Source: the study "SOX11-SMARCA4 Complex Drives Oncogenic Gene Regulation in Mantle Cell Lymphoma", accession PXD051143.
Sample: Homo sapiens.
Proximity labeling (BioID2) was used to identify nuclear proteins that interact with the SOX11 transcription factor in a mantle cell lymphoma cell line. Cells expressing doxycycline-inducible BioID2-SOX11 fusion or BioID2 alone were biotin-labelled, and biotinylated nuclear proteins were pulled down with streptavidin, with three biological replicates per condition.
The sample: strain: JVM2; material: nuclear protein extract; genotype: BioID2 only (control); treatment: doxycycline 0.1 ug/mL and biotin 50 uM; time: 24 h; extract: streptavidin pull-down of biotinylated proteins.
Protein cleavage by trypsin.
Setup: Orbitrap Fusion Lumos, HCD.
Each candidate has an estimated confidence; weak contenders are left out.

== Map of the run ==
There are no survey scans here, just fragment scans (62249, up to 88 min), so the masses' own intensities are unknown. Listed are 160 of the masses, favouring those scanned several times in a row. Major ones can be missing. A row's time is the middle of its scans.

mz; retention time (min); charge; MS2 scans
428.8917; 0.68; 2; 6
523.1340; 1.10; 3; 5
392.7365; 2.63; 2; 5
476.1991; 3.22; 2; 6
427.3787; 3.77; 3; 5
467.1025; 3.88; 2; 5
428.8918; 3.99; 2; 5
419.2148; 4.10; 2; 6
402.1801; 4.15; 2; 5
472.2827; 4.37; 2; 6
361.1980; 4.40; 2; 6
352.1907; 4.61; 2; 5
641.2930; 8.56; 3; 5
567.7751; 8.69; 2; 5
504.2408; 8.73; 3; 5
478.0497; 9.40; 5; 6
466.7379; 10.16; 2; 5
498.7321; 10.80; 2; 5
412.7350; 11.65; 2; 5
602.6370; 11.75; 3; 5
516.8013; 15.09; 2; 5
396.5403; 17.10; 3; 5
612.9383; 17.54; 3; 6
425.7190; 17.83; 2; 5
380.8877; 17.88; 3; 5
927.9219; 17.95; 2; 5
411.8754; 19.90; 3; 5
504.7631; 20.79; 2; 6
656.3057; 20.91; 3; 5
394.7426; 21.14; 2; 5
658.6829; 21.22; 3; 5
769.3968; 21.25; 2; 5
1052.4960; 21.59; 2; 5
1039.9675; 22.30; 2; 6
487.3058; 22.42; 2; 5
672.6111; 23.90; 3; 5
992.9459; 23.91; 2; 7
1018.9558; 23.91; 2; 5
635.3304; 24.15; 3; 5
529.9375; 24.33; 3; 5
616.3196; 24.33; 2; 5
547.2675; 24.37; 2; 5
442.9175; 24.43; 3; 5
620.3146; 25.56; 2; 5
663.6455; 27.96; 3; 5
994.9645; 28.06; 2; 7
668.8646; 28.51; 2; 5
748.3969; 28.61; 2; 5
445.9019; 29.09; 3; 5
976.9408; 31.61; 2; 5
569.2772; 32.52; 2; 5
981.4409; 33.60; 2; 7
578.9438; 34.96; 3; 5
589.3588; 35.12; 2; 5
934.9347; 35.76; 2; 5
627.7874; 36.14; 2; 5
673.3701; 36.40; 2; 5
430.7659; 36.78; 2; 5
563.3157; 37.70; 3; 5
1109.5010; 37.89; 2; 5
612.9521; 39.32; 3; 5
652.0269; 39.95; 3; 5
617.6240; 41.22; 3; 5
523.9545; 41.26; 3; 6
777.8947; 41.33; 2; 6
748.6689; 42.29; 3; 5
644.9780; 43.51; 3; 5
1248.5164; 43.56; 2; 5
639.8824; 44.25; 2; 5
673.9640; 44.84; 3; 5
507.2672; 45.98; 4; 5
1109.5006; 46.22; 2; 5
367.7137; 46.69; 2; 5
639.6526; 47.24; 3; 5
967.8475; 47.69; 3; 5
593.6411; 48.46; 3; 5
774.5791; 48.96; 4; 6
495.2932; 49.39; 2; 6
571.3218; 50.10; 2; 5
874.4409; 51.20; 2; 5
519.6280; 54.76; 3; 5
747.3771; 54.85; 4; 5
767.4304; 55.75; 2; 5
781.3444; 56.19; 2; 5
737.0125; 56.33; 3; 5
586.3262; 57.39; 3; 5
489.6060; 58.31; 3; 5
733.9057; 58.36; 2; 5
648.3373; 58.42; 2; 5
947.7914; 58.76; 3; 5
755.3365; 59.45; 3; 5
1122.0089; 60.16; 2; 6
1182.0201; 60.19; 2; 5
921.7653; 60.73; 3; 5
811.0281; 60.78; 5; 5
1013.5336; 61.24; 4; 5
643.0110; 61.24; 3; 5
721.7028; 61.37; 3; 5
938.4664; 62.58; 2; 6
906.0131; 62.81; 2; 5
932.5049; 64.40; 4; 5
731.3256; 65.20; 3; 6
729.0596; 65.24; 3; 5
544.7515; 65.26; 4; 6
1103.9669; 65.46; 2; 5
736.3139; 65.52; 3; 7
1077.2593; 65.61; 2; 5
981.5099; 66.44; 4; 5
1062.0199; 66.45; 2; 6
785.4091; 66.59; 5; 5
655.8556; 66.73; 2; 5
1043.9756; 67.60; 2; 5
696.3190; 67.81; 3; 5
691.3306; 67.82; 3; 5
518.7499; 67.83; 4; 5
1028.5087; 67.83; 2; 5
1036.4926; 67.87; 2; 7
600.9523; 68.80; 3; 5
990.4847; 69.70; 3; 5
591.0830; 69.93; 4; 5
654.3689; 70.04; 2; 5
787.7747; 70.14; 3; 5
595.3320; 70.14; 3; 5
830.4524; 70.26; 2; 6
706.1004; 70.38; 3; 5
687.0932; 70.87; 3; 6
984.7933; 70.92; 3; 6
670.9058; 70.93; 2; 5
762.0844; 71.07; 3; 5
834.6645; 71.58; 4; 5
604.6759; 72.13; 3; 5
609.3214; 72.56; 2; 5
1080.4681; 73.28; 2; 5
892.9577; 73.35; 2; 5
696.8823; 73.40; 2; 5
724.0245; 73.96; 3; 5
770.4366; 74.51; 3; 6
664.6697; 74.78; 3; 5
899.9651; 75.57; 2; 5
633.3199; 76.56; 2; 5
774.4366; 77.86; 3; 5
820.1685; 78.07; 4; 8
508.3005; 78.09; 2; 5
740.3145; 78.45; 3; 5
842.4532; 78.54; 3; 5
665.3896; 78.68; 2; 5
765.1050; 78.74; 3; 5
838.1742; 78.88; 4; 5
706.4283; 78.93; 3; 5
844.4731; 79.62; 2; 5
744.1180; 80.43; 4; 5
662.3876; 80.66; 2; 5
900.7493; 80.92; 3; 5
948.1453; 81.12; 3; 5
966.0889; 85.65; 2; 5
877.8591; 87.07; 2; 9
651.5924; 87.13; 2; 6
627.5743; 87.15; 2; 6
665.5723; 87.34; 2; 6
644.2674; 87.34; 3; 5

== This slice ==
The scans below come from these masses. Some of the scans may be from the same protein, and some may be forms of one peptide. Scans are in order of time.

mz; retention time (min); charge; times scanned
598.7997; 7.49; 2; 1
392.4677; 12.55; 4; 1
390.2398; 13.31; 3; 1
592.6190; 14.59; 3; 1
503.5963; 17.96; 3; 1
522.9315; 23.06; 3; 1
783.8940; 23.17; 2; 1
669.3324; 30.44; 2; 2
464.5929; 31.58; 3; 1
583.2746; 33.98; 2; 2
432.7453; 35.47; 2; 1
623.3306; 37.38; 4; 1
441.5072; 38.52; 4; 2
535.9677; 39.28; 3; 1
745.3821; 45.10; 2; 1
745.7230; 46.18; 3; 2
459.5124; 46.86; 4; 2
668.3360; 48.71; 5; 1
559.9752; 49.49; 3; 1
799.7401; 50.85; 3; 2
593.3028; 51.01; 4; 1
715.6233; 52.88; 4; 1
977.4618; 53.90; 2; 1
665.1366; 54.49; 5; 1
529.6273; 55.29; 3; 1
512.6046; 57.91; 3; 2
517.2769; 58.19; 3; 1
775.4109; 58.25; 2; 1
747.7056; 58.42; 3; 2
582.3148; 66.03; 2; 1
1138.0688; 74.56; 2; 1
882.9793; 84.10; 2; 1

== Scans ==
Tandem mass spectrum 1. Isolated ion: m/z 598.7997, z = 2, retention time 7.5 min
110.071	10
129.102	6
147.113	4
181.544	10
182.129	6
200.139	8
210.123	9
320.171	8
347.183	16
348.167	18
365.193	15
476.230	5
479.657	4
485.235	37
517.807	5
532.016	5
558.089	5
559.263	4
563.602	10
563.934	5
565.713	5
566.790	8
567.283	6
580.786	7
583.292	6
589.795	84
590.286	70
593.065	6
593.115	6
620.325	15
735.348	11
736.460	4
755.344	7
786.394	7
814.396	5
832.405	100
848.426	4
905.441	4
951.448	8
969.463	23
Peptide: QVHPDTGISS(+27.99)K [45%]; or QVHPDTGIS(+27.99)SK [45%]; or anything else [10%]
Too few site-determining ions to place the modification firmly.
Source protein: Histone H2B type 1-D (H2BC5, P58876) (or a close relative)
Peak identities, assuming the first:
110.071	10	immonium H
129.102	6	y1-18
147.113	4	y1
181.544	10	none
182.129	6	none
200.139	8	a2
210.123	9	b2-18
320.171	8	none
347.183	16	b3-18
348.167	18	b3-17
365.193	15	b3
476.230	5	y9-18^2+
479.657	4	none
485.235	37	y9^2+
517.807	5	none
532.016	5	none
558.089	5	none
559.263	4	b5-18
563.602	10	none
563.934	5	none
565.713	5	none
566.790	8	none
567.283	6	none
580.786	7	none
583.292	6	none
589.795	84	p-18^2+
590.286	70	p-17^2+
593.065	6	none
593.115	6	none
620.325	15	y6
735.348	11	b7
736.460	4	none
755.344	7	none
786.394	7	none
814.396	5	y8-18
832.405	100	y8
848.426	4	b8
905.441	4	none
951.448	8	y9-18
969.463	23	y9

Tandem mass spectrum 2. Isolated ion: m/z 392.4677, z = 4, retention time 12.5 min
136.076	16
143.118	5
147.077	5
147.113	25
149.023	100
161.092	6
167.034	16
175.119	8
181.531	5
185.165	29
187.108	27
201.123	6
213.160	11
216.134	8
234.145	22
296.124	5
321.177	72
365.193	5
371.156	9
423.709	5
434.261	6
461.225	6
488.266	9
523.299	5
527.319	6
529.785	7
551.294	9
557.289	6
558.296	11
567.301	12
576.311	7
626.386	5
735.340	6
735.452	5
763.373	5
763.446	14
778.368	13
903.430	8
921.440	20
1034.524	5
Peptide: VLK(+58.01)QVHPDTGISSK [70%]; or anything else [30%]
Source protein: Histone H2B type 1-D (H2BC5, P58876) (or a close relative), if the peptide is right
Peak identities:
136.076	16	none
143.118	5	none
147.077	5	none
147.113	25	y1
149.023	100	none
161.092	6	y3^2+
167.034	16	none
175.119	8	none
181.531	5	none
185.165	29	a2
187.108	27	none
201.123	6	int IS
213.160	11	b2
216.134	8	y2-18
234.145	22	y2
296.124	5	none
321.177	72	y3
365.193	5	int QVH
371.156	9	int PDTG
423.709	5	none
434.261	6	y4
461.225	6	none
488.266	9	b8^2+
523.299	5	none
527.319	6	b4
529.785	7	b9-18^2+
551.294	9	int K(+58.01)QVH
557.289	6	none
558.296	11	b10-18^2+
567.301	12	b10^2+
576.311	7	none
626.386	5	b5
735.340	6	none
735.452	5	a6
763.373	5	none
763.446	14	b6
778.368	13	none
903.430	8	none
921.440	20	none
1034.524	5	none

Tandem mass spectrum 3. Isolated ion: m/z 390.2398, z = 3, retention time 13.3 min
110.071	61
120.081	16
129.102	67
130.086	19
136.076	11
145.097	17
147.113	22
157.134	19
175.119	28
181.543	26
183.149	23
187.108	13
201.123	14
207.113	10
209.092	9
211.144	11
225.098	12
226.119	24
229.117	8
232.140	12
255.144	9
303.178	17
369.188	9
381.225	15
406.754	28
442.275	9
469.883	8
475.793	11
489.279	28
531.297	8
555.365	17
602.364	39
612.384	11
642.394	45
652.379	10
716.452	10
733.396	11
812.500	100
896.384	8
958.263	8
Peptide: IDKPILK(+58.01)AGR [75%]; or anything else [25%]
Source protein: Large ribosomal subunit protein uL2 (RPL8, P62917), if the peptide is right
Peak identities:
110.071	61	none
120.081	16	none
129.102	67	none
130.086	19	none
136.076	11	none
145.097	17	none
147.113	22	none
157.134	19	none
175.119	28	y1
181.543	26	none
183.149	23	none
187.108	13	none
201.123	14	a2
207.113	10	none
209.092	9	none
211.144	11	none
225.098	12	none
226.119	24	none
229.117	8	b2
232.140	12	y2
255.144	9	none
303.178	17	y3
369.188	9	none
381.225	15	none
406.754	28	y7^2+
442.275	9	none
469.883	8	none
475.793	11	none
489.279	28	y4
531.297	8	none
555.365	17	none
602.364	39	y5
612.384	11	none
642.394	45	none
652.379	10	none
716.452	10	none
733.396	11	none
812.500	100	y7
896.384	8	none
958.263	8	none

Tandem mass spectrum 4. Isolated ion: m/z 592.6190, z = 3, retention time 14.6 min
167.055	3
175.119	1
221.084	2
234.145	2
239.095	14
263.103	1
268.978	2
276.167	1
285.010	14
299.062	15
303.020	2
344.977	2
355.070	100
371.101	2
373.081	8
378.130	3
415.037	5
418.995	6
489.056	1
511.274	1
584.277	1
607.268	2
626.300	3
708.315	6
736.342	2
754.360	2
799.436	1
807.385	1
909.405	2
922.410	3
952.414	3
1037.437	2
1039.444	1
Peptide: ALHDQSQELQDAAGHR [90%]
Source protein: HAUS augmin-like complex subunit 5 (HAUS5, O94927)
Peak identities:
167.055	3	none
175.119	1	y1
221.084	2	none
234.145	2	none
239.095	14	none
263.103	1	none
268.978	2	none
276.167	1	none
285.010	14	none
299.062	15	none
303.020	2	none
344.977	2	none
355.070	100	none
371.101	2	none
373.081	8	none
378.130	3	none
415.037	5	none
418.995	6	none
489.056	1	none
511.274	1	y5
584.277	1	none
607.268	2	none
626.300	3	y6
708.315	6	none
736.342	2	y7-18
754.360	2	y7
799.436	1	none
807.385	1	none
909.405	2	b8
922.410	3	none
952.414	3	none
1037.437	2	none
1039.444	1	none

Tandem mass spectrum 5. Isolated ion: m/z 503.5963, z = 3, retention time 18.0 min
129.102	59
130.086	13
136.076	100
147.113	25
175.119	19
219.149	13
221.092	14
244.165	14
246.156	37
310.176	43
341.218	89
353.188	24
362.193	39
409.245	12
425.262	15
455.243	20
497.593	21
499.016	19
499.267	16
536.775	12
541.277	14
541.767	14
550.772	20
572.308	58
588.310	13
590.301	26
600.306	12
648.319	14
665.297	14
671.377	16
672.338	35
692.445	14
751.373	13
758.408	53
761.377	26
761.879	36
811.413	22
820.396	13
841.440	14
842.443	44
Peptide: SRKESYSVYVYK [99%]
Source protein: Histone H2B type 1-D (H2BC5, P58876) (or a close relative)
Peak identities:
129.102	59	y1-18
130.086	13	y1-17
136.076	100	immonium Y
147.113	25	y1
175.119	19	none
219.149	13	none
221.092	14	none
244.165	14	none
246.156	37	none
310.176	43	y2
341.218	89	none
353.188	24	none
362.193	39	none
409.245	12	y3
425.262	15	none
455.243	20	none
497.593	21	p-18^3+
499.016	19	none
499.267	16	none
536.775	12	none
541.277	14	none
541.767	14	b9-18^2+
550.772	20	b9^2+
572.308	58	y4
588.310	13	b5
590.301	26	none
600.306	12	b10^2+
648.319	14	none
665.297	14	none
671.377	16	y5
672.338	35	none
692.445	14	none
751.373	13	b6
758.408	53	y6
761.377	26	none
761.879	36	none
811.413	22	none
820.396	13	b7-18
841.440	14	none
842.443	44	none

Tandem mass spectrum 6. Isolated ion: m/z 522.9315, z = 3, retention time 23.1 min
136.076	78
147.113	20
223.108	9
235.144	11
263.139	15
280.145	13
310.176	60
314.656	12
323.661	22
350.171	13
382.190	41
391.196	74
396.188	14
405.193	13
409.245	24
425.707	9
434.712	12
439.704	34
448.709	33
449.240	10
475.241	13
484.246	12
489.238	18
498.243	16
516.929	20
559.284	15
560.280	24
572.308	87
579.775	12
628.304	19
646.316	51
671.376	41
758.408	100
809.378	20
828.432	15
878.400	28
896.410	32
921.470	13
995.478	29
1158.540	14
Relative to scan 5, the neutral mass is about 58.01 Da heavier. Recurring here: that scan's y1, y2, y3, y4, y5 and y6. Shifted by that mass, divided by the ion's charge: that scan's b5 to 646.316, b6 to 809.378, b9^2+ to 579.775.
Peptide: SRK(+58.01)ESYSVYVYK [70%]; or anything else [30%]
Source protein: Histone H2B type 1-D (H2BC5, P58876) (or a close relative), if the peptide is right
Peak identities:
136.076	78	immonium Y
147.113	20	y1
223.108	9	none
235.144	11	int VY-28
263.139	15	int VY
280.145	13	b4^2+
310.176	60	y2
314.656	12	b5-18^2+
323.661	22	b5^2+
350.171	13	int YSV
382.190	41	none
391.196	74	none
396.188	14	b6-18^2+
405.193	13	b6^2+
409.245	24	y3
425.707	9	none
434.712	12	none
439.704	34	b7-18^2+
448.709	33	b7^2+
449.240	10	int SVYV
475.241	13	none
484.246	12	none
489.238	18	b8-18^2+
498.243	16	b8^2+
516.929	20	p-18^3+
559.284	15	b4
560.280	24	none
572.308	87	y4
579.775	12	b9^2+
628.304	19	b5-18
646.316	51	b5
671.376	41	y5
758.408	100	y6
809.378	20	b6
828.432	15	none
878.400	28	b7-18
896.410	32	b7
921.470	13	y7
995.478	29	b8
1158.540	14	b9

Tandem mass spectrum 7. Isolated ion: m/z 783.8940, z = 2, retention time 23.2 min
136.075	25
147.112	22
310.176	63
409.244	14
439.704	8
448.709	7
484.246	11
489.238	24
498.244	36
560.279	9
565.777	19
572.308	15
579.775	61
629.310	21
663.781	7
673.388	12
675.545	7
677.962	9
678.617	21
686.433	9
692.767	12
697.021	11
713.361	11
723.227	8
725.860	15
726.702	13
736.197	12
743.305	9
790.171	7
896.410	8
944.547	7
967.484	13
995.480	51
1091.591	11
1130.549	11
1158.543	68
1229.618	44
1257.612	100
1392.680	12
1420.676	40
Peptide: SRK(+58.01)ESYSVYVYK [35%]; or anything else [65%]
Source protein: Histone H2B type 1-D (H2BC5, P58876) (or a close relative), if the peptide is right
Peak identities:
136.075	25	immonium Y
147.112	22	y1
310.176	63	y2
409.244	14	y3
439.704	8	b7-18^2+
448.709	7	b7^2+
484.246	11	none
489.238	24	b8-18^2+
498.244	36	b8^2+
560.279	9	none
565.777	19	none
572.308	15	y4
579.775	61	b9^2+
629.310	21	b10^2+
663.781	7	none
673.388	12	none
675.545	7	none
677.962	9	none
678.617	21	none
686.433	9	none
692.767	12	none
697.021	11	none
713.361	11	none
723.227	8	none
725.860	15	none
726.702	13	none
736.197	12	none
743.305	9	none
790.171	7	none
896.410	8	b7
944.547	7	none
967.484	13	a8
995.480	51	b8
1091.591	11	none
1130.549	11	a9
1158.543	68	b9
1229.618	44	a10
1257.612	100	b10
1392.680	12	a11
1420.676	40	b11

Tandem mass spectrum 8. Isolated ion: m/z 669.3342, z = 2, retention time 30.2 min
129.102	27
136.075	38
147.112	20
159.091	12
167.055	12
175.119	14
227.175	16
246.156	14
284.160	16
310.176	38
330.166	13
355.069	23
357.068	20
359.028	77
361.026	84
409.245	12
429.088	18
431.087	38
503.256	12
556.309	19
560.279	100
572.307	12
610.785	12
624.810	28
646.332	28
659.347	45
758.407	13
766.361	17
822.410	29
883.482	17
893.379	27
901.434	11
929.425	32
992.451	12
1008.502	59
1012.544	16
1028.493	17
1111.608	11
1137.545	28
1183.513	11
Against scan 5, the neutral mass is about 171.11 Da lighter. The peaks in common include scan 5's y1, y2, y3, y4 and y6.
Peptide: K(+72.02)ESYSVYVYK [70%]; or anything else [30%]
Source protein: Histone H2B type 1-D (H2BC5, P58876) (or a close relative), if the peptide is right
Peak identities:
129.102	27	y1-18
136.075	38	immonium Y
147.112	20	y1
159.091	12	none
167.055	12	none
175.119	14	none
227.175	16	none
246.156	14	none
284.160	16	none
310.176	38	y2
330.166	13	b2
355.069	23	none
357.068	20	none
359.028	77	none
361.026	84	none
409.245	12	y3
429.088	18	none
431.087	38	none
503.256	12	none
556.309	19	none
560.279	100	none
572.307	12	y4
610.785	12	none
624.810	28	none
646.332	28	none
659.347	45	none
758.407	13	y6
766.361	17	b6
822.410	29	none
883.482	17	none
893.379	27	none
901.434	11	a7
929.425	32	b7
992.451	12	none
1008.502	59	y8
1012.544	16	none
1028.493	17	b8
1111.608	11	none
1137.545	28	y9
1183.513	11	none

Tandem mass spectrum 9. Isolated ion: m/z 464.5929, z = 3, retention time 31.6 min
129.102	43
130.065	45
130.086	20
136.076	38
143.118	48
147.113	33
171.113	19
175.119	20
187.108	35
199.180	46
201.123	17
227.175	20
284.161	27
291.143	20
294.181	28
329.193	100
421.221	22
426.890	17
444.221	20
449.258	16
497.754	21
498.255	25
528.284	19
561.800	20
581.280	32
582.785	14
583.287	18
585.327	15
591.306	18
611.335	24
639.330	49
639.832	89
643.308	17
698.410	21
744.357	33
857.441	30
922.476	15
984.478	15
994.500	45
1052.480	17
Peptide: GIVK(+72.02)DIIHDPGR [45%]; or anything else [55%]
Source protein: Large ribosomal subunit protein uL2 (RPL8, P62917), if the peptide is right
Peak identities:
129.102	43	none
130.065	45	none
130.086	20	none
136.076	38	none
143.118	48	a2
147.113	33	none
171.113	19	b2
175.119	20	y1
187.108	35	none
199.180	46	none
201.123	17	none
227.175	20	none
284.161	27	b5-18^2+
291.143	20	y5^2+
294.181	28	none
329.193	100	y3
421.221	22	none
426.890	17	none
444.221	20	y4
449.258	16	none
497.754	21	none
498.255	25	none
528.284	19	none
561.800	20	y9^2+
581.280	32	y5
582.785	14	none
583.287	18	none
585.327	15	b5
591.306	18	none
611.335	24	y10^2+
639.330	49	none
639.832	89	none
643.308	17	none
698.410	21	b6
744.357	33	none
857.441	30	none
922.476	15	y8
984.478	15	none
994.500	45	none
1052.480	17	none

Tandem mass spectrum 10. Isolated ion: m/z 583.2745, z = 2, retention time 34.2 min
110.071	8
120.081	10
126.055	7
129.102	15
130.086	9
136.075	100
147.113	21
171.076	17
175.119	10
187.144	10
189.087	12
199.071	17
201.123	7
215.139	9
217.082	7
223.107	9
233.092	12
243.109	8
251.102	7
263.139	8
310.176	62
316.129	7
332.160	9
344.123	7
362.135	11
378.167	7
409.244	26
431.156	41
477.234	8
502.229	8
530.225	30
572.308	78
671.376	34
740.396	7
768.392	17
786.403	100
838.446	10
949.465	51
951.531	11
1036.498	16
Against scan 5, the neutral mass is about 343.23 Da lighter. Shared peaks include that scan's y1, y2, y3, y4 and y5.
Peptide: ESYS(+27.99)VYVYK [90%]
Source protein: Histone H2B type 1-D (H2BC5, P58876) (or a close relative)
Peak identities:
110.071	8	none
120.081	10	none
126.055	7	none
129.102	15	y1-18
130.086	9	y1-17
136.075	100	immonium Y
147.113	21	y1
171.076	17	none
175.119	10	none
187.144	10	none
189.087	12	a2
199.071	17	b2-18
201.123	7	none
215.139	9	none
217.082	7	b2
223.107	9	int SY-28
233.092	12	int SY-18
243.109	8	none
251.102	7	int SY
263.139	8	int VY
310.176	62	y2
316.129	7	none
332.160	9	none
344.123	7	none
362.135	11	b3-18
378.167	7	int YS(+27.99)V
409.244	26	y3
431.156	41	none
477.234	8	int S(+27.99)VYV
502.229	8	none
530.225	30	none
572.308	78	y4
671.376	34	y5
740.396	7	none
768.392	17	y6-18
786.403	100	y6
838.446	10	none
949.465	51	y7
951.531	11	none
1036.498	16	y8

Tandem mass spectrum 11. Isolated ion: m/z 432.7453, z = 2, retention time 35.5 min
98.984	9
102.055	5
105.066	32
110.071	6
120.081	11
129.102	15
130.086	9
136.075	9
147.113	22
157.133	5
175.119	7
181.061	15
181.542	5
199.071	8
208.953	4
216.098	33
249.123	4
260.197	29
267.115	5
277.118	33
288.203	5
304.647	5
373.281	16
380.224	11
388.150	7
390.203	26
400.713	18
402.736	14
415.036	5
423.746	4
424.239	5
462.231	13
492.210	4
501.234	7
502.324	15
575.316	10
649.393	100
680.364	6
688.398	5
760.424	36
Peptide: SQFEILK [99%]
Source protein: Probable ATP-dependent RNA helicase DDX27 (DDX27, Q96GQ7) (or a close relative)
Peak identities:
98.984	9	none
102.055	5	immonium E
105.066	32	none
110.071	6	none
120.081	11	immonium F
129.102	15	y1-18
130.086	9	y1-17
136.075	9	none
147.113	22	y1
157.133	5	none
175.119	7	none
181.061	15	none
181.542	5	none
199.071	8	b2-17
208.953	4	none
216.098	33	b2
249.123	4	int FE-28
260.197	29	y2
267.115	5	none
277.118	33	int FE
288.203	5	none
304.647	5	none
373.281	16	y3
380.224	11	y6-18^2+
388.150	7	none
390.203	26	int FEI
400.713	18	none
402.736	14	none
415.036	5	none
423.746	4	none
424.239	5	none
462.231	13	none
492.210	4	b4
501.234	7	none
502.324	15	y4
575.316	10	none
649.393	100	y5
680.364	6	none
688.398	5	none
760.424	36	y6-17

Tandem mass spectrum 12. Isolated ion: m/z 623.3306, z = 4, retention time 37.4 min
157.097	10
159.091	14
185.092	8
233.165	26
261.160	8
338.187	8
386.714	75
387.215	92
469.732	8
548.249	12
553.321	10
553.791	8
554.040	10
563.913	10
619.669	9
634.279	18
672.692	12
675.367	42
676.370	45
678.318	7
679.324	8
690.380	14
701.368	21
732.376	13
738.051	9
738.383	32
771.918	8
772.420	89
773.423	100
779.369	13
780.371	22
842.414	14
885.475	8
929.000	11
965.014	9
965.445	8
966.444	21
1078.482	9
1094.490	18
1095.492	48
Peptide: FLQSSASVQNHEFLLVHHLQR [90%]
Source protein: Protein ELYS (AHCTF1, Q8WYP5)
Peak identities:
157.097	10	none
159.091	14	none
185.092	8	none
233.165	26	a2
261.160	8	b2
338.187	8	none
386.714	75	y6-17^2+
387.215	92	none
469.732	8	none
548.249	12	none
553.321	10	y4
553.791	8	none
554.040	10	none
563.913	10	none
619.669	9	y15^3+
634.279	18	none
672.692	12	none
675.367	42	none
676.370	45	none
678.318	7	none
679.324	8	none
690.380	14	y5
701.368	21	y18^3+
732.376	13	none
738.051	9	none
738.383	32	none
771.918	8	y12^2+
772.420	89	y6-17
773.423	100	none
779.369	13	none
780.371	22	none
842.414	14	none
885.475	8	y14^2+
929.000	11	y15^2+
965.014	9	none
965.445	8	none
966.444	21	none
1078.482	9	none
1094.490	18	none
1095.492	48	none
Likely interfering peptide: SPDGAHLTWEPPSVTSGK (3+), giving 185.092 b2, 675.367 y7, 678.318 b7, 779.369 b8, 965.445 b9, 1094.490 b10

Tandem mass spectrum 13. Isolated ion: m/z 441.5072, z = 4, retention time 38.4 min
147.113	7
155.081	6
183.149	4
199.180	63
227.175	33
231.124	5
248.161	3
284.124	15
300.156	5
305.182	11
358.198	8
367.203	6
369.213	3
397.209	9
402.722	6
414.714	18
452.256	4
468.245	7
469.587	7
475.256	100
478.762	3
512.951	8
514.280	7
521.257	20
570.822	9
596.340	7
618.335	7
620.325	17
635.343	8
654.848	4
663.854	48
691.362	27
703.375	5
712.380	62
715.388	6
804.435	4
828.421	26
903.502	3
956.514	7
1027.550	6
Peptide: LLLPGELAKHAVSEGTK [99%]
Source protein: Histone H2B type 1-D (H2BC5, P58876) (or a close relative)
Peak identities:
147.113	7	y1
155.081	6	int PG
183.149	4	none
199.180	63	a2
227.175	33	b2
231.124	5	none
248.161	3	y2
284.124	15	int PGE
300.156	5	int GEL
305.182	11	y3
358.198	8	none
367.203	6	none
369.213	3	none
397.209	9	int LPGE
402.722	6	none
414.714	18	y8^2+
452.256	4	none
468.245	7	int PGELA
469.587	7	none
475.256	100	y14^3+
478.762	3	y9^2+
512.951	8	y15^3+
514.280	7	y10^2+
521.257	20	y5
570.822	9	y11^2+
596.340	7	int PGELAK
618.335	7	none
620.325	17	y6
635.343	8	y12^2+
654.848	4	y13-18^2+
663.854	48	y13^2+
691.362	27	y7
703.375	5	y14-18^2+
712.380	62	y14^2+
715.388	6	none
804.435	4	none
828.421	26	y8
903.502	3	none
956.514	7	y9
1027.550	6	y10

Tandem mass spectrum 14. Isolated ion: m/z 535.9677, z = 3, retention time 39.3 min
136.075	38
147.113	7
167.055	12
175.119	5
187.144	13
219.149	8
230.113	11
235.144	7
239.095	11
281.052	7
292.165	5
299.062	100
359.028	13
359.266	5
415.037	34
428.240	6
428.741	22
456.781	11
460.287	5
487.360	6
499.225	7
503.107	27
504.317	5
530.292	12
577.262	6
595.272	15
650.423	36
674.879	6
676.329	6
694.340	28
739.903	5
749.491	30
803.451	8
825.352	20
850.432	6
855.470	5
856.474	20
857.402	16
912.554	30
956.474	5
Peptide: KESYSVYVYKVLK [99%]
Source protein: Histone H2B type 1-D (H2BC5, P58876) (or a close relative)
Peak identities:
136.075	38	immonium Y
147.113	7	y1
167.055	12	none
175.119	5	none
187.144	13	none
219.149	8	none
230.113	11	none
235.144	7	none
239.095	11	none
281.052	7	none
292.165	5	int YK
299.062	100	none
359.028	13	none
359.266	5	y3
415.037	34	none
428.240	6	none
428.741	22	none
456.781	11	y7^2+
460.287	5	none
487.360	6	y4
499.225	7	none
503.107	27	none
504.317	5	int YKVL
530.292	12	p-17^3+
577.262	6	b5-18
595.272	15	b5
650.423	36	y5
674.879	6	y11^2+
676.329	6	b6-18
694.340	28	b6
739.903	5	none
749.491	30	y6
803.451	8	p^2+
825.352	20	none
850.432	6	none
855.470	5	none
856.474	20	none
857.402	16	b7
912.554	30	y7
956.474	5	b8

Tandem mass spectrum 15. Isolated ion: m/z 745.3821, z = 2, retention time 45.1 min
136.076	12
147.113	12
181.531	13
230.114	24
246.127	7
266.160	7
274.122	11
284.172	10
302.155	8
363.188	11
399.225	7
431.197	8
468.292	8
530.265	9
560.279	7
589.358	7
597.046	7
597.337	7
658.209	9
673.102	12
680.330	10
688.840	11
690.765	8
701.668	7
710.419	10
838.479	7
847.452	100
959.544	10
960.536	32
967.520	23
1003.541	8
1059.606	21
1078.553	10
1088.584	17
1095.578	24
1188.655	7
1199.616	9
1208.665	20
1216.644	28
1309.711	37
Peptide: LC(+57.02)QEQLELLSEK [99%]
Source protein: Caspase activity and apoptosis inhibitor 1 (CAAP1, Q9H8G2)
Peak identities:
136.076	12	none
147.113	12	y1
181.531	13	none
230.114	24	none
246.127	7	a2
266.160	7	none
274.122	11	b2
284.172	10	none
302.155	8	none
363.188	11	y3
399.225	7	none
431.197	8	none
468.292	8	none
530.265	9	none
560.279	7	none
589.358	7	y5
597.046	7	none
597.337	7	none
658.209	9	none
673.102	12	none
680.330	10	y11-17^2+
688.840	11	y11^2+
690.765	8	none
701.668	7	none
710.419	10	none
838.479	7	none
847.452	100	none
959.544	10	y8
960.536	32	none
967.520	23	none
1003.541	8	none
1059.606	21	none
1078.553	10	none
1088.584	17	y9
1095.578	24	none
1188.655	7	none
1199.616	9	y10-17
1208.665	20	none
1216.644	28	y10
1309.711	37	none
Likely interfering peptide: MGLEVIPVTSTTNK (2+), giving 302.155 b3, 431.197 b4, 530.265 b5, 847.452 y8, 960.536 y9, 1059.606 y10, 1188.655 y11

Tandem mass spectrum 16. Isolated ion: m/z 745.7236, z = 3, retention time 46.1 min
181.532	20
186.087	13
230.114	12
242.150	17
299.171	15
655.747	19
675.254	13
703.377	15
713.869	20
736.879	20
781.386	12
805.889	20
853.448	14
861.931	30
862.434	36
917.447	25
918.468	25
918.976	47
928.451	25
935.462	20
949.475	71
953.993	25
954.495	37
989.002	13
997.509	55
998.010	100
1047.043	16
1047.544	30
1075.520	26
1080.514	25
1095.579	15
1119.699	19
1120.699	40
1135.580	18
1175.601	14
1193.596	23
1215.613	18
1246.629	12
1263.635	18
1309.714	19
Peptide: AAVSALLEQHGLQGDVAFGHSK [90%]
Source protein: Unconventional myosin-Ig (MYO1G, B0I1T2)
Peak identities:
181.532	20	none
186.087	13	none
230.114	12	none
242.150	17	b3
299.171	15	none
655.747	19	none
675.254	13	none
703.377	15	none
713.869	20	none
736.879	20	b15-18^2+
781.386	12	none
805.889	20	none
853.448	14	none
861.931	30	y16^2+
862.434	36	y16^2+ iso1
917.447	25	y9
918.468	25	y17^2+
918.976	47	y17^2+ iso1
928.451	25	none
935.462	20	none
949.475	71	none
953.993	25	y18^2+
954.495	37	y18^2+ iso1
989.002	13	y19-17^2+
997.509	55	y19^2+
998.010	100	y19^2+ iso1
1047.043	16	y20^2+
1047.544	30	y20^2+ iso1
1075.520	26	none
1080.514	25	none
1095.579	15	none
1119.699	19	none
1120.699	40	none
1135.580	18	none
1175.601	14	none
1193.596	23	none
1215.613	18	y12
1246.629	12	none
1263.635	18	none
1309.714	19	none
Likely interfering peptide: GQILMPNIGYGSNK (2+), giving 186.087 b2, 299.171 b3, 949.475 y9, 1080.514 y10, 1193.596 y11

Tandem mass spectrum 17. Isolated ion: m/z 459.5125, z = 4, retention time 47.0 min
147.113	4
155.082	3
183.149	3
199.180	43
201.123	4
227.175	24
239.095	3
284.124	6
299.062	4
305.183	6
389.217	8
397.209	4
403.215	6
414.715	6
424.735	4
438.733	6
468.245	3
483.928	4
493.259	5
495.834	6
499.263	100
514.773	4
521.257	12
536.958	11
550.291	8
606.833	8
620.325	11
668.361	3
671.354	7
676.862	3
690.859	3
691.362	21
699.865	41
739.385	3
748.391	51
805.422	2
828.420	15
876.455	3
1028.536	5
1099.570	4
Against scan 13, this peptide measures about 72.02 Da heavier. Recurring here: scan 13's b2, y1, y3, y5, y6, y7, y8 and y8^2+. Moved by the same mass, divided by the ion's charge: scan 13's y9 to 1028.536, y9^2+ to 514.773, y10 to 1099.570, y10^2+ to 550.291, y11^2+ to 606.833.
Peptide: LLLPGELAK(+72.02)HAVSEGTK [75%]; or anything else [25%]
Source protein: Histone H2B type 1-D (H2BC5, P58876) (or a close relative), if the peptide is right
Peak identities:
147.113	4	y1
155.082	3	int PG
183.149	3	none
199.180	43	a2
201.123	4	none
227.175	24	b2
239.095	3	none
284.124	6	int PGE
299.062	4	none
305.183	6	y3
389.217	8	none
397.209	4	int LPGE
403.215	6	none
414.715	6	y8^2+
424.735	4	none
438.733	6	none
468.245	3	int PGELA
483.928	4	none
493.259	5	none
495.834	6	none
499.263	100	y14^3+
514.773	4	y9^2+
521.257	12	y5
536.958	11	y15^3+
550.291	8	y10^2+
606.833	8	y11^2+
620.325	11	y6
668.361	3	int PGELAK(+72.02)
671.354	7	y12^2+
676.862	3	none
690.859	3	y13-18^2+
691.362	21	y7
699.865	41	y13^2+
739.385	3	y14-18^2+
748.391	51	y14^2+
805.422	2	none
828.420	15	y8
876.455	3	none
1028.536	5	y9
1099.570	4	y10

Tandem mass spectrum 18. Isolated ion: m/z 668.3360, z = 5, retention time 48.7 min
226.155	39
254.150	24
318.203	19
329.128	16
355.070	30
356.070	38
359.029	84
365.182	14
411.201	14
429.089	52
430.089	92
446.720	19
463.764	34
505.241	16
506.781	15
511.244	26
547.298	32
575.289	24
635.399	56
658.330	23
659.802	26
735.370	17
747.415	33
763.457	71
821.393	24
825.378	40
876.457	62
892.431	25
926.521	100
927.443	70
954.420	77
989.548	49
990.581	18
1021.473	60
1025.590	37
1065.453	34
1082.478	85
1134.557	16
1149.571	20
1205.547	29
Peptide: FERPQYAEILADHPDAPM(+15.99)SQVYGAPHLLR [90%]
Source protein: Mortality factor 4-like protein 1 (MORF4L1, Q9UBU8)
Peak identities:
226.155	39	none
254.150	24	none
318.203	19	y5^2+
329.128	16	none
355.070	30	none
356.070	38	none
359.029	84	none
365.182	14	none
411.201	14	b6^2+
429.089	52	none
430.089	92	none
446.720	19	b7^2+
463.764	34	y8^2+
505.241	16	none
506.781	15	none
511.244	26	b8^2+
547.298	32	none
575.289	24	none
635.399	56	y5
658.330	23	b5
659.802	26	none
735.370	17	y20^3+
747.415	33	none
763.457	71	y7
821.393	24	b6
825.378	40	none
876.457	62	none
892.431	25	b7
926.521	100	y8
927.443	70	b16^2+
954.420	77	none
989.548	49	none
990.581	18	none
1021.473	60	b8
1025.590	37	y9
1065.453	34	none
1082.478	85	none
1134.557	16	b9
1149.571	20	none
1205.547	29	none

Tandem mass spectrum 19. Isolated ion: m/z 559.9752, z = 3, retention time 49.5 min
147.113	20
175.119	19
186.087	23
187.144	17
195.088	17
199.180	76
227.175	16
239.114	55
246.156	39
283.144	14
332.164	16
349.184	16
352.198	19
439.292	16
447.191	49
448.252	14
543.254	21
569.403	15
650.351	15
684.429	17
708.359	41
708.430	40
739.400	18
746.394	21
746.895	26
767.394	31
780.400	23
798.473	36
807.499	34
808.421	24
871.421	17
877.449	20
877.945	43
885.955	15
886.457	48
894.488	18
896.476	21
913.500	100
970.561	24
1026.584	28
Peptide: KESYSIYVYK(+58.01)VLK [35%]; or anything else [65%]
Source protein: Histone H2B type 1-B (H2BC3, P33778) (or a close relative), if the peptide is right
Peak identities:
147.113	20	y1
175.119	19	none
186.087	23	none
187.144	17	none
195.088	17	none
199.180	76	none
227.175	16	none
239.114	55	none
246.156	39	none
283.144	14	none
332.164	16	none
349.184	16	none
352.198	19	none
439.292	16	none
447.191	49	none
448.252	14	none
543.254	21	none
569.403	15	none
650.351	15	none
684.429	17	none
708.359	41	b6
708.430	40	y5
739.400	18	none
746.394	21	none
746.895	26	none
767.394	31	none
780.400	23	none
798.473	36	none
807.499	34	y6
808.421	24	none
871.421	17	b7
877.449	20	none
877.945	43	none
885.955	15	none
886.457	48	none
894.488	18	none
896.476	21	none
913.500	100	none
970.561	24	y7
1026.584	28	none

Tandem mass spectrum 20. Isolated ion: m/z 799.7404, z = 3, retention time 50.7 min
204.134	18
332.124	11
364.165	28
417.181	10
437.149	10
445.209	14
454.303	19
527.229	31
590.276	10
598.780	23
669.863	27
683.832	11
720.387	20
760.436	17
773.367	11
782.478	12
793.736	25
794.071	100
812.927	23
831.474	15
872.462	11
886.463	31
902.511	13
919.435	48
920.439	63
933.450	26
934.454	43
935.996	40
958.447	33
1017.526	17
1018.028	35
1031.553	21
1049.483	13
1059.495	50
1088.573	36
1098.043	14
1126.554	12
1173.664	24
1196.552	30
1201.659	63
Peptide: RTELFIAAEGIHTGQFVYC(+57.02)GK [99%]
Source protein: Large ribosomal subunit protein uL2 (RPL8, P62917)
Peak identities:
204.134	18	y2
332.124	11	none
364.165	28	y3
417.181	10	none
437.149	10	none
445.209	14	none
454.303	19	none
527.229	31	y4
590.276	10	none
598.780	23	y10^2+
669.863	27	b12^2+
683.832	11	y12^2+
720.387	20	b13^2+
760.436	17	b6
773.367	11	y6
782.478	12	none
793.736	25	p-18^3+
794.071	100	p-17^3+
812.927	23	b15^2+
831.474	15	b7
872.462	11	none
886.463	31	b16^2+
902.511	13	b8
919.435	48	none
920.439	63	none
933.450	26	none
934.454	43	none
935.996	40	b17^2+
958.447	33	y8
1017.526	17	b18^2+
1018.028	35	b18^2+ iso1
1031.553	21	b9
1049.483	13	none
1059.495	50	y9
1088.573	36	b10
1098.043	14	none
1126.554	12	none
1173.664	24	a11
1196.552	30	y10
1201.659	63	b11

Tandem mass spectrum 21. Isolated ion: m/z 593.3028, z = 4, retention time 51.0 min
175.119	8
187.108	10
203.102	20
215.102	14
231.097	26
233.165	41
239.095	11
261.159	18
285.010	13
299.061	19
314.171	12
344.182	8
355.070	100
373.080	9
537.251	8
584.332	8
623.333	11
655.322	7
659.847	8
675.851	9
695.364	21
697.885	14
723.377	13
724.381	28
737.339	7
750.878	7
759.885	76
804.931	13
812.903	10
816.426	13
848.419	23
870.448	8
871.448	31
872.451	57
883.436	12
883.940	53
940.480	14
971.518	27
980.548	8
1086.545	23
Peptide: TELFIAAEGIHTGQ(+0.98)FVYC(+57.02)GKK [40%]; or anything else [60%]
Source protein: Large ribosomal subunit protein uL2 (RPL8, P62917), if the peptide is right
Peak identities:
175.119	8	none
187.108	10	none
203.102	20	a2
215.102	14	none
231.097	26	b2
233.165	41	none
239.095	11	none
261.159	18	none
285.010	13	none
299.061	19	none
314.171	12	none
344.182	8	b3
355.070	100	none
373.080	9	none
537.251	8	none
584.332	8	none
623.333	11	none
655.322	7	y5
659.847	8	none
675.851	9	none
695.364	21	none
697.885	14	none
723.377	13	none
724.381	28	none
737.339	7	none
750.878	7	none
759.885	76	none
804.931	13	none
812.903	10	y14^2+
816.426	13	none
848.419	23	y15^2+
870.448	8	none
871.448	31	none
872.451	57	none
883.436	12	none
883.940	53	y16^2+
940.480	14	y17^2+
971.518	27	none
980.548	8	none
1086.545	23	none

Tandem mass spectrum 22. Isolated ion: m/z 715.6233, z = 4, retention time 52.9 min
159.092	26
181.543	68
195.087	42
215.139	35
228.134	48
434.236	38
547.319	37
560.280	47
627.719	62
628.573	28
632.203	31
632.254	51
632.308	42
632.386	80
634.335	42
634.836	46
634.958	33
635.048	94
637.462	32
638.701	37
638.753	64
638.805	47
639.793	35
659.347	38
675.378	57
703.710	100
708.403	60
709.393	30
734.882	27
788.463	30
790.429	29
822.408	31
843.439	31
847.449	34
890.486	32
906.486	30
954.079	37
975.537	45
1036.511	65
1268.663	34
Peptide: KKEVNQDILENTSSVEQELQITTGR [60%]; or anything else [40%]
Source protein: Protein ELYS (AHCTF1, Q8WYP5), if the peptide is right
Peak identities:
159.092	26	none
181.543	68	none
195.087	42	none
215.139	35	none
228.134	48	none
434.236	38	y4
547.319	37	y5
560.280	47	none
627.719	62	none
628.573	28	none
632.203	31	none
632.254	51	none
632.308	42	none
632.386	80	none
634.335	42	none
634.836	46	none
634.958	33	none
635.048	94	none
637.462	32	none
638.701	37	none
638.753	64	none
638.805	47	none
639.793	35	none
659.347	38	none
675.378	57	y6
703.710	100	none
708.403	60	none
709.393	30	b6-18
734.882	27	none
788.463	30	y7
790.429	29	none
822.408	31	none
843.439	31	b15^2+
847.449	34	none
890.486	32	none
906.486	30	none
954.079	37	none
975.537	45	none
1036.511	65	b18^2+
1268.663	34	none

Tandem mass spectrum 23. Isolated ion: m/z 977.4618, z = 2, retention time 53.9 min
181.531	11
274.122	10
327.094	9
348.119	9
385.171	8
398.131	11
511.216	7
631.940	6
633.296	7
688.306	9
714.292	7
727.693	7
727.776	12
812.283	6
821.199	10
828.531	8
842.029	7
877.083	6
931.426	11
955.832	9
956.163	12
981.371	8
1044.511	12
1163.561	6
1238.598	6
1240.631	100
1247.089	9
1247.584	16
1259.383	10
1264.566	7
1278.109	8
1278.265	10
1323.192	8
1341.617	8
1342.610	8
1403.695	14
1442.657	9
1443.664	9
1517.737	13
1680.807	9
Peptide: LC(+57.02)YNYPVIQNYYTSR [90%]
Source protein: Protein ELYS (AHCTF1, Q8WYP5)
Peak identities:
181.531	11	none
274.122	10	b2
327.094	9	none
348.119	9	none
385.171	8	none
398.131	11	none
511.216	7	none
631.940	6	none
633.296	7	none
688.306	9	none
714.292	7	b5
727.693	7	none
727.776	12	none
812.283	6	none
821.199	10	none
828.531	8	none
842.029	7	none
877.083	6	none
931.426	11	y7
955.832	9	none
956.163	12	none
981.371	8	none
1044.511	12	y8
1163.561	6	none
1238.598	6	none
1240.631	100	y10
1247.089	9	none
1247.584	16	b10-18
1259.383	10	none
1264.566	7	none
1278.109	8	none
1278.265	10	none
1323.192	8	none
1341.617	8	none
1342.610	8	none
1403.695	14	y11
1442.657	9	none
1443.664	9	none
1517.737	13	y12
1680.807	9	y13

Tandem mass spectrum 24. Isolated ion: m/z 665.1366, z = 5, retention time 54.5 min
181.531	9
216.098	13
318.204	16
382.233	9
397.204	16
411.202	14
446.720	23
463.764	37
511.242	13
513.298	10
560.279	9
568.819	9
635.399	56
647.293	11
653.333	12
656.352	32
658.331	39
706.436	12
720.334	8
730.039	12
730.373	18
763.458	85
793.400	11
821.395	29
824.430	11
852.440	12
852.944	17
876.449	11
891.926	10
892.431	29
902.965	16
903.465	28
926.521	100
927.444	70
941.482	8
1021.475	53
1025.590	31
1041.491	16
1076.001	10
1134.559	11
Against scan 18, the neutral mass is about 16.00 Da lighter. Recurring here: scan 18's b9, b16^2+, y5, y5^2+, y7, y8, y8^2+ and y9. Shifted by that mass, divided by the ion's charge: that scan's y20^3+ to 730.039.
Peptide: FERPQYAEILADHPDAPMSQVYGAPHLLR [99%]
Source protein: Mortality factor 4-like protein 1 (MORF4L1, Q9UBU8)
Peak identities:
181.531	9	none
216.098	13	int SQ
318.204	16	y5^2+
382.233	9	y7^2+
397.204	16	none
411.202	14	b6^2+
446.720	23	b7^2+
463.764	37	y8^2+
511.242	13	b8^2+
513.298	10	y9^2+
560.279	9	none
568.819	9	y10-17^2+
635.399	56	y5
647.293	11	none
653.333	12	none
656.352	32	none
658.331	39	b5
706.436	12	y6
720.334	8	none
730.039	12	y20^3+
730.373	18	y20^3+ iso1
763.458	85	y7
793.400	11	a6
821.395	29	b6
824.430	11	none
852.440	12	none
852.944	17	none
876.449	11	y16^2+
891.926	10	b15^2+
892.431	29	b7
902.965	16	none
903.465	28	none
926.521	100	y8
927.444	70	b16^2+
941.482	8	none
1021.475	53	b8
1025.590	31	y9
1041.491	16	b18^2+
1076.001	10	b19-18^2+
1134.559	11	b9

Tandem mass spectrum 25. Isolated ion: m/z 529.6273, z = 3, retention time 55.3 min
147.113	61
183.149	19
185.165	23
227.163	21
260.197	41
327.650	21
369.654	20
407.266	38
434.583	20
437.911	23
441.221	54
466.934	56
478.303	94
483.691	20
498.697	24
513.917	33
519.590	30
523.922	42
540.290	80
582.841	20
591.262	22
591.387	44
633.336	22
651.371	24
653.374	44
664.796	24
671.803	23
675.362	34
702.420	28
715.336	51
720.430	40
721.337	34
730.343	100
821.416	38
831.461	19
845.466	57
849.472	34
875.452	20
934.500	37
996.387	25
Peptide: TSPHGILDILVHER [90%]
Source protein: Protein ELYS (AHCTF1, Q8WYP5)
Peak identities:
147.113	61	none
183.149	19	none
185.165	23	none
227.163	21	none
260.197	41	none
327.650	21	none
369.654	20	none
407.266	38	none
434.583	20	y11^3+
437.911	23	none
441.221	54	y3
466.934	56	y12^3+
478.303	94	none
483.691	20	none
498.697	24	none
513.917	33	none
519.590	30	none
523.922	42	none
540.290	80	y4
582.841	20	y10^2+
591.262	22	none
591.387	44	none
633.336	22	int PHGILD
651.371	24	y11^2+
653.374	44	y5
664.796	24	none
671.803	23	none
675.362	34	none
702.420	28	none
715.336	51	none
720.430	40	none
721.337	34	none
730.343	100	none
821.416	38	b8
831.461	19	none
845.466	57	none
849.472	34	none
875.452	20	none
934.500	37	b9
996.387	25	none

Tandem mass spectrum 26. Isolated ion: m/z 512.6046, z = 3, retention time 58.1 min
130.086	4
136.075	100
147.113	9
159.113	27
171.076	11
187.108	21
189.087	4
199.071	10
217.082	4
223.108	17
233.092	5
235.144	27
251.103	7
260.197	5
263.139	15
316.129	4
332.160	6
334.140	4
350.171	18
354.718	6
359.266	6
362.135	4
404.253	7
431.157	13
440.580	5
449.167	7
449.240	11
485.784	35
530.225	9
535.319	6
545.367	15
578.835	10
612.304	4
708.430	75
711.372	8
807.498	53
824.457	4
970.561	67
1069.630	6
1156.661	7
Relative to scan 10, this peptide measures about 370.26 Da heavier. Recurring here: that scan's b2 and y1. Moved by the same mass: scan 10's y6 to 1156.661 (y9 here).
Peptide: ESYSVYVYK(+58.01)VLK [75%]; or anything else [25%]
Source protein: Histone H2B type 1-D (H2BC5, P58876) (or a close relative), if the peptide is right
Peak identities:
130.086	4	y1-17
136.075	100	immonium Y
147.113	9	y1
159.113	27	int SV-28
171.076	11	none
187.108	21	int SV
189.087	4	a2
199.071	10	b2-18
217.082	4	b2
223.108	17	int SY-28
233.092	5	int SY-18
235.144	27	int VY-28
251.103	7	int SY
260.197	5	y2
263.139	15	int VY
316.129	4	none
332.160	6	none
334.140	4	none
350.171	18	int YK(+58.01)
354.718	6	y5^2+
359.266	6	y3
362.135	4	b3-18
404.253	7	y6^2+
431.157	13	none
440.580	5	y10^3+
449.167	7	b4-18
449.240	11	int VYK(+58.01)
485.784	35	y7^2+
530.225	9	none
535.319	6	y8^2+
545.367	15	y4
578.835	10	y9^2+
612.304	4	int YVYK(+58.01)
708.430	75	y5
711.372	8	none
807.498	53	y6
824.457	4	none
970.561	67	y7
1069.630	6	y8
1156.661	7	y9

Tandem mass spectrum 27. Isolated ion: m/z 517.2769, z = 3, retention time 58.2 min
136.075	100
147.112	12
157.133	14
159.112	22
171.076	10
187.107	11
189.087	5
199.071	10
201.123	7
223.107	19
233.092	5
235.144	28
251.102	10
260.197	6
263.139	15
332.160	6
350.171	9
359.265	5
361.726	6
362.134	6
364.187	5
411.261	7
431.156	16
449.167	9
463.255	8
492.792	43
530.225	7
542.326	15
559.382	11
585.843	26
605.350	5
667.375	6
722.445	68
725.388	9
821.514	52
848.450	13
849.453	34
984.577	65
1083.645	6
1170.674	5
Peptide: unassigned

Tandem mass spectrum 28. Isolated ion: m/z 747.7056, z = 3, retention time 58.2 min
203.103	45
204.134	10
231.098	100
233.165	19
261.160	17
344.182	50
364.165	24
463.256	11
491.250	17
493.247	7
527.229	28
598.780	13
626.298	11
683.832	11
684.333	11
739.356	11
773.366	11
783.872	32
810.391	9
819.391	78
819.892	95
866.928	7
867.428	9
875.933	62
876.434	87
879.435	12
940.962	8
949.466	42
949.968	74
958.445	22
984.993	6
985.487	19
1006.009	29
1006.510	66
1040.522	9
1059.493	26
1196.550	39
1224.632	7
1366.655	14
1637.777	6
Against scan 20, this peptide measures about 156.10 Da lighter. The peaks in common include that scan's y3, y4, y6, y8, y9, y10, y10^2+ and y12^2+.
Peptide: TELFIAAEGIHTGQFVYC(+57.02)GK [99%]
Source protein: Large ribosomal subunit protein uL2 (RPL8, P62917)
Peak identities:
203.103	45	a2
204.134	10	y2
231.098	100	b2
233.165	19	int LF-28
261.160	17	int LF
344.182	50	b3
364.165	24	y3
463.256	11	a4
491.250	17	b4
493.247	7	none
527.229	28	y4
598.780	13	y10^2+
626.298	11	y5
683.832	11	y12^2+
684.333	11	y12^2+ iso1
739.356	11	none
773.366	11	y6
783.872	32	y14^2+
810.391	9	y15-18^2+
819.391	78	y15^2+
819.892	95	y15^2+ iso1
866.928	7	y16-18^2+
867.428	9	y16-18^2+ iso1
875.933	62	y16^2+
876.434	87	y16^2+ iso1
879.435	12	none
940.962	8	y17-17^2+
949.466	42	y17^2+
949.968	74	y17^2+ iso1
958.445	22	y8
984.993	6	none
985.487	19	none
1006.009	29	y18^2+
1006.510	66	y18^2+ iso1
1040.522	9	none
1059.493	26	y9
1196.550	39	y10
1224.632	7	none
1366.655	14	y12
1637.777	6	y15

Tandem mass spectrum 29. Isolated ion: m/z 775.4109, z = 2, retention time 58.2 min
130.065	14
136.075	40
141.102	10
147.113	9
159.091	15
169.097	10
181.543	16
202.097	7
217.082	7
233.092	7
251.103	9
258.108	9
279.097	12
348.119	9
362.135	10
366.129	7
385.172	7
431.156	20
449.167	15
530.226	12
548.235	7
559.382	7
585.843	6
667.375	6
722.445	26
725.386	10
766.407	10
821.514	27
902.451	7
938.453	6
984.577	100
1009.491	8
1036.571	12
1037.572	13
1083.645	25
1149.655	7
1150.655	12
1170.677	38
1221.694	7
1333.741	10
Against scan 10, the neutral mass is about 384.27 Da heavier. Recurring here: scan 10's b2 and y1. Moved by the same mass: that scan's y6 to 1170.677 (y9 here), y7 to 1333.741 (y10 here).
Peptide: ESYSVYVYK(+72.02)VLK [60%]; or ESYSVYVYKVLK(+72.02) [10%]; or anything else [30%]
Too few site-determining ions to place the modification firmly.
Source protein: Histone H2B type 1-D (H2BC5, P58876) (or a close relative), if the peptide is right
Peak identities, assuming the first:
130.065	14	none
136.075	40	immonium Y
141.102	10	none
147.113	9	y1
159.091	15	none
169.097	10	none
181.543	16	none
202.097	7	none
217.082	7	b2
233.092	7	int SY-18
251.103	9	int SY
258.108	9	none
279.097	12	none
348.119	9	none
362.135	10	b3-18
366.129	7	none
385.172	7	none
431.156	20	none
449.167	15	b4-18
530.226	12	none
548.235	7	b5-18
559.382	7	y4
585.843	6	y9^2+
667.375	6	y10^2+
722.445	26	y5
725.386	10	none
766.407	10	p-18^2+
821.514	27	y6
902.451	7	none
938.453	6	none
984.577	100	y7
1009.491	8	none
1036.571	12	none
1037.572	13	none
1083.645	25	y8
1149.655	7	none
1150.655	12	none
1170.677	38	y9
1221.694	7	none
1333.741	10	y10

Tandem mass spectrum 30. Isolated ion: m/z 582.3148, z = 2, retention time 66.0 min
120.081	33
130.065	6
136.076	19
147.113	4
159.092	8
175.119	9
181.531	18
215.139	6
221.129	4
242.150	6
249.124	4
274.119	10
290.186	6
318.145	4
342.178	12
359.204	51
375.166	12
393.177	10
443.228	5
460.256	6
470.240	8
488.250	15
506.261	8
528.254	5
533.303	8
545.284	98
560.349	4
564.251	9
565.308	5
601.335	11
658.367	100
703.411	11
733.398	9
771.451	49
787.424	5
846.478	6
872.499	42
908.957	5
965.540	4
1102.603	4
Peptide: GSFTLLWPSR [99%]
Source protein: Unconventional myosin-Ig (MYO1G, B0I1T2)
Peak identities:
120.081	33	immonium F
130.065	6	none
136.076	19	none
147.113	4	none
159.092	8	immonium W
175.119	9	y1
181.531	18	none
215.139	6	int TL
221.129	4	int FT-28
242.150	6	none
249.124	4	int FT
274.119	10	b3-18
290.186	6	none
318.145	4	none
342.178	12	y3-17
359.204	51	y3
375.166	12	b4-18
393.177	10	b4
443.228	5	none
460.256	6	none
470.240	8	none
488.250	15	b5-18
506.261	8	b5
528.254	5	y4-17
533.303	8	none
545.284	98	y4
560.349	4	none
564.251	9	none
565.308	5	none
601.335	11	b6-18
658.367	100	y5
703.411	11	none
733.398	9	none
771.451	49	y6
787.424	5	none
846.478	6	none
872.499	42	y7
908.957	5	none
965.540	4	none
1102.603	4	none

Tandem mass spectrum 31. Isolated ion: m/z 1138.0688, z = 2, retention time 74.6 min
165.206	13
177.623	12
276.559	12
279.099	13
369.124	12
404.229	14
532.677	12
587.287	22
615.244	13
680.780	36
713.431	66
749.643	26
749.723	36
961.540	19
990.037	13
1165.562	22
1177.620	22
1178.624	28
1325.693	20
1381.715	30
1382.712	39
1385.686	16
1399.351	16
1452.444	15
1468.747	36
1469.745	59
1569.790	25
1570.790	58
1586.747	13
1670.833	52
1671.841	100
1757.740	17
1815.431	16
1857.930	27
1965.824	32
Peptide: SLAM(+15.99)SVTTSGFSEFTPQSILR [90%]
Source protein: Protein ELYS (AHCTF1, Q8WYP5)
Peak identities:
165.206	13	none
177.623	12	none
276.559	12	none
279.099	13	none
369.124	12	none
404.229	14	none
532.677	12	none
587.287	22	b6-18
615.244	13	none
680.780	36	none
713.431	66	y6
749.643	26	none
749.723	36	none
961.540	19	y8
990.037	13	none
1165.562	22	none
1177.620	22	y10
1178.624	28	y10 iso1
1325.693	20	none
1381.715	30	y12
1382.712	39	y12 iso1
1385.686	16	none
1399.351	16	none
1452.444	15	none
1468.747	36	y13
1469.745	59	y13 iso1
1569.790	25	y14
1570.790	58	none
1586.747	13	none
1670.833	52	y15
1671.841	100	y15 iso1
1757.740	17	none
1815.431	16	none
1857.930	27	none
1965.824	32	none

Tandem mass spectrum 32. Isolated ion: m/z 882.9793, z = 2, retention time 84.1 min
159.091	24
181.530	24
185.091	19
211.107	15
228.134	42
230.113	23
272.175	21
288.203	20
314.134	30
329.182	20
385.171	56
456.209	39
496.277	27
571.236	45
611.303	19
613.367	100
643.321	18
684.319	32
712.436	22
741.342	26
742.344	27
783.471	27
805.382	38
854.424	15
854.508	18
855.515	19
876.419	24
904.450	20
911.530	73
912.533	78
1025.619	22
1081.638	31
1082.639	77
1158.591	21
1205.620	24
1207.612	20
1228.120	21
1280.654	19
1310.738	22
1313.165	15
Peptide: (+42.01)-AAEAADLGLGAAVPVELR [99%]
Source protein: General transcription factor 3C polypeptide 5 (GTF3C5, Q9Y5Q8)
Peak identities:
159.091	24	none
181.530	24	none
185.091	19	b2
211.107	15	none
228.134	42	int GLG
230.113	23	none
272.175	21	none
288.203	20	y2
314.134	30	b3
329.182	20	none
385.171	56	b4
456.209	39	b5
496.277	27	none
571.236	45	b6
611.303	19	none
613.367	100	y5
643.321	18	none
684.319	32	b7
712.436	22	y6
741.342	26	b8
742.344	27	none
783.471	27	y7
805.382	38	none
854.424	15	b9
854.508	18	y8
855.515	19	y8 iso1
876.419	24	none
904.450	20	none
911.530	73	y9
912.533	78	y9 iso1
1025.619	22	none
1081.638	31	y11
1082.639	77	none
1158.591	21	none
1205.620	24	none
1207.612	20	none
1228.120	21	none
1280.654	19	none
1310.738	22	none
1313.165	15	none

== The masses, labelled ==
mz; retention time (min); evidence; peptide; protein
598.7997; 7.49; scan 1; QVHPDTGISS(+27.99)K (site uncertain); H2BC5 (or a close relative)
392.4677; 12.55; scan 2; VLK(+58.01)QVHPDTGISSK (uncertain); H2BC5 (or a close relative), if the peptide is right
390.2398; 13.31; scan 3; IDKPILK(+58.01)AGR (uncertain); RPL8, if the peptide is right
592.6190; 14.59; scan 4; ALHDQSQELQDAAGHR; HAUS5
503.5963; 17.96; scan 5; SRKESYSVYVYK; H2BC5 (or a close relative)
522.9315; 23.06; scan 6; SRK(+58.01)ESYSVYVYK (uncertain); H2BC5 (or a close relative), if the peptide is right
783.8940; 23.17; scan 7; SRK(+58.01)ESYSVYVYK (only a guess); H2BC5 (or a close relative), if the peptide is right
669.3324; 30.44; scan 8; K(+72.02)ESYSVYVYK (uncertain); H2BC5 (or a close relative), if the peptide is right
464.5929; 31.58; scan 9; GIVK(+72.02)DIIHDPGR (only a guess); RPL8, if the peptide is right
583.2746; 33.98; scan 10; ESYS(+27.99)VYVYK; H2BC5 (or a close relative)
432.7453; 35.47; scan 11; SQFEILK; DDX27 (or a close relative)
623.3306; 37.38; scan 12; FLQSSASVQNHEFLLVHHLQR; AHCTF1
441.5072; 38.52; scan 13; LLLPGELAKHAVSEGTK; H2BC5 (or a close relative)
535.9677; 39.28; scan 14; KESYSVYVYKVLK; H2BC5 (or a close relative)
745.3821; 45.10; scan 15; LC(+57.02)QEQLELLSEK; CAAP1
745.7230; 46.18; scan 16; AAVSALLEQHGLQGDVAFGHSK; MYO1G
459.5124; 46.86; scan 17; LLLPGELAK(+72.02)HAVSEGTK (uncertain); H2BC5 (or a close relative), if the peptide is right
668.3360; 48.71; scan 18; FERPQYAEILADHPDAPM(+15.99)SQVYGAPHLLR; MORF4L1
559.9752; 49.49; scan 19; KESYSIYVYK(+58.01)VLK (only a guess); H2BC3 (or a close relative), if the peptide is right
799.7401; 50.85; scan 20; RTELFIAAEGIHTGQFVYC(+57.02)GK; RPL8
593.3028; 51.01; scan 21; TELFIAAEGIHTGQ(+0.98)FVYC(+57.02)GKK (only a guess); RPL8, if the peptide is right
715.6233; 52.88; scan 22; KKEVNQDILENTSSVEQELQITTGR (uncertain); AHCTF1, if the peptide is right
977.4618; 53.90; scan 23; LC(+57.02)YNYPVIQNYYTSR; AHCTF1
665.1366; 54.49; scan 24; FERPQYAEILADHPDAPMSQVYGAPHLLR; MORF4L1
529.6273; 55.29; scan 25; TSPHGILDILVHER; AHCTF1
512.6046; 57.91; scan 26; ESYSVYVYK(+58.01)VLK (uncertain); H2BC5 (or a close relative), if the peptide is right
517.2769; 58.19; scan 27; unknown; -
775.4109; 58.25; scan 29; ESYSVYVYK(+72.02)VLK (uncertain); H2BC5 (or a close relative), if the peptide is right
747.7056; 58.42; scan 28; TELFIAAEGIHTGQFVYC(+57.02)GK; RPL8
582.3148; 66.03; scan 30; GSFTLLWPSR; MYO1G
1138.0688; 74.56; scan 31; SLAM(+15.99)SVTTSGFSEFTPQSILR; AHCTF1
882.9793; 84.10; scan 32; (+42.01)-AAEAADLGLGAAVPVELR; GTF3C5

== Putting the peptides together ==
- Scans 1, 5, 10, 13 and 14: 5 peptides of Histone H2B type 1-D (H2BC5, P58876). These scans cover residues 33-58 and 101-117 of its 126 residues. Each could also come from a close relative. Scans 2, 6, 7, 8, 17, 26 and 29 may belong here too.
- Scans 12, 23, 25 and 31: 4 peptides of Protein ELYS (AHCTF1, Q8WYP5). These scans cover residues 440-453, 692-706, 941-961 and 1184-1204 of its 2266 residues. Scan 22 may belong here too.
- Scans 16 and 30: 2 peptides of Unconventional myosin-Ig (MYO1G, B0I1T2). These scans cover residues 669-690 and 1009-1018 of its 1018 residues.
- Scans 20 and 28: 2 peptides of Large ribosomal subunit protein uL2 (RPL8, P62917). These scans cover residues 72-92 of its 257 residues. Scans 3, 9 and 21 may belong here too.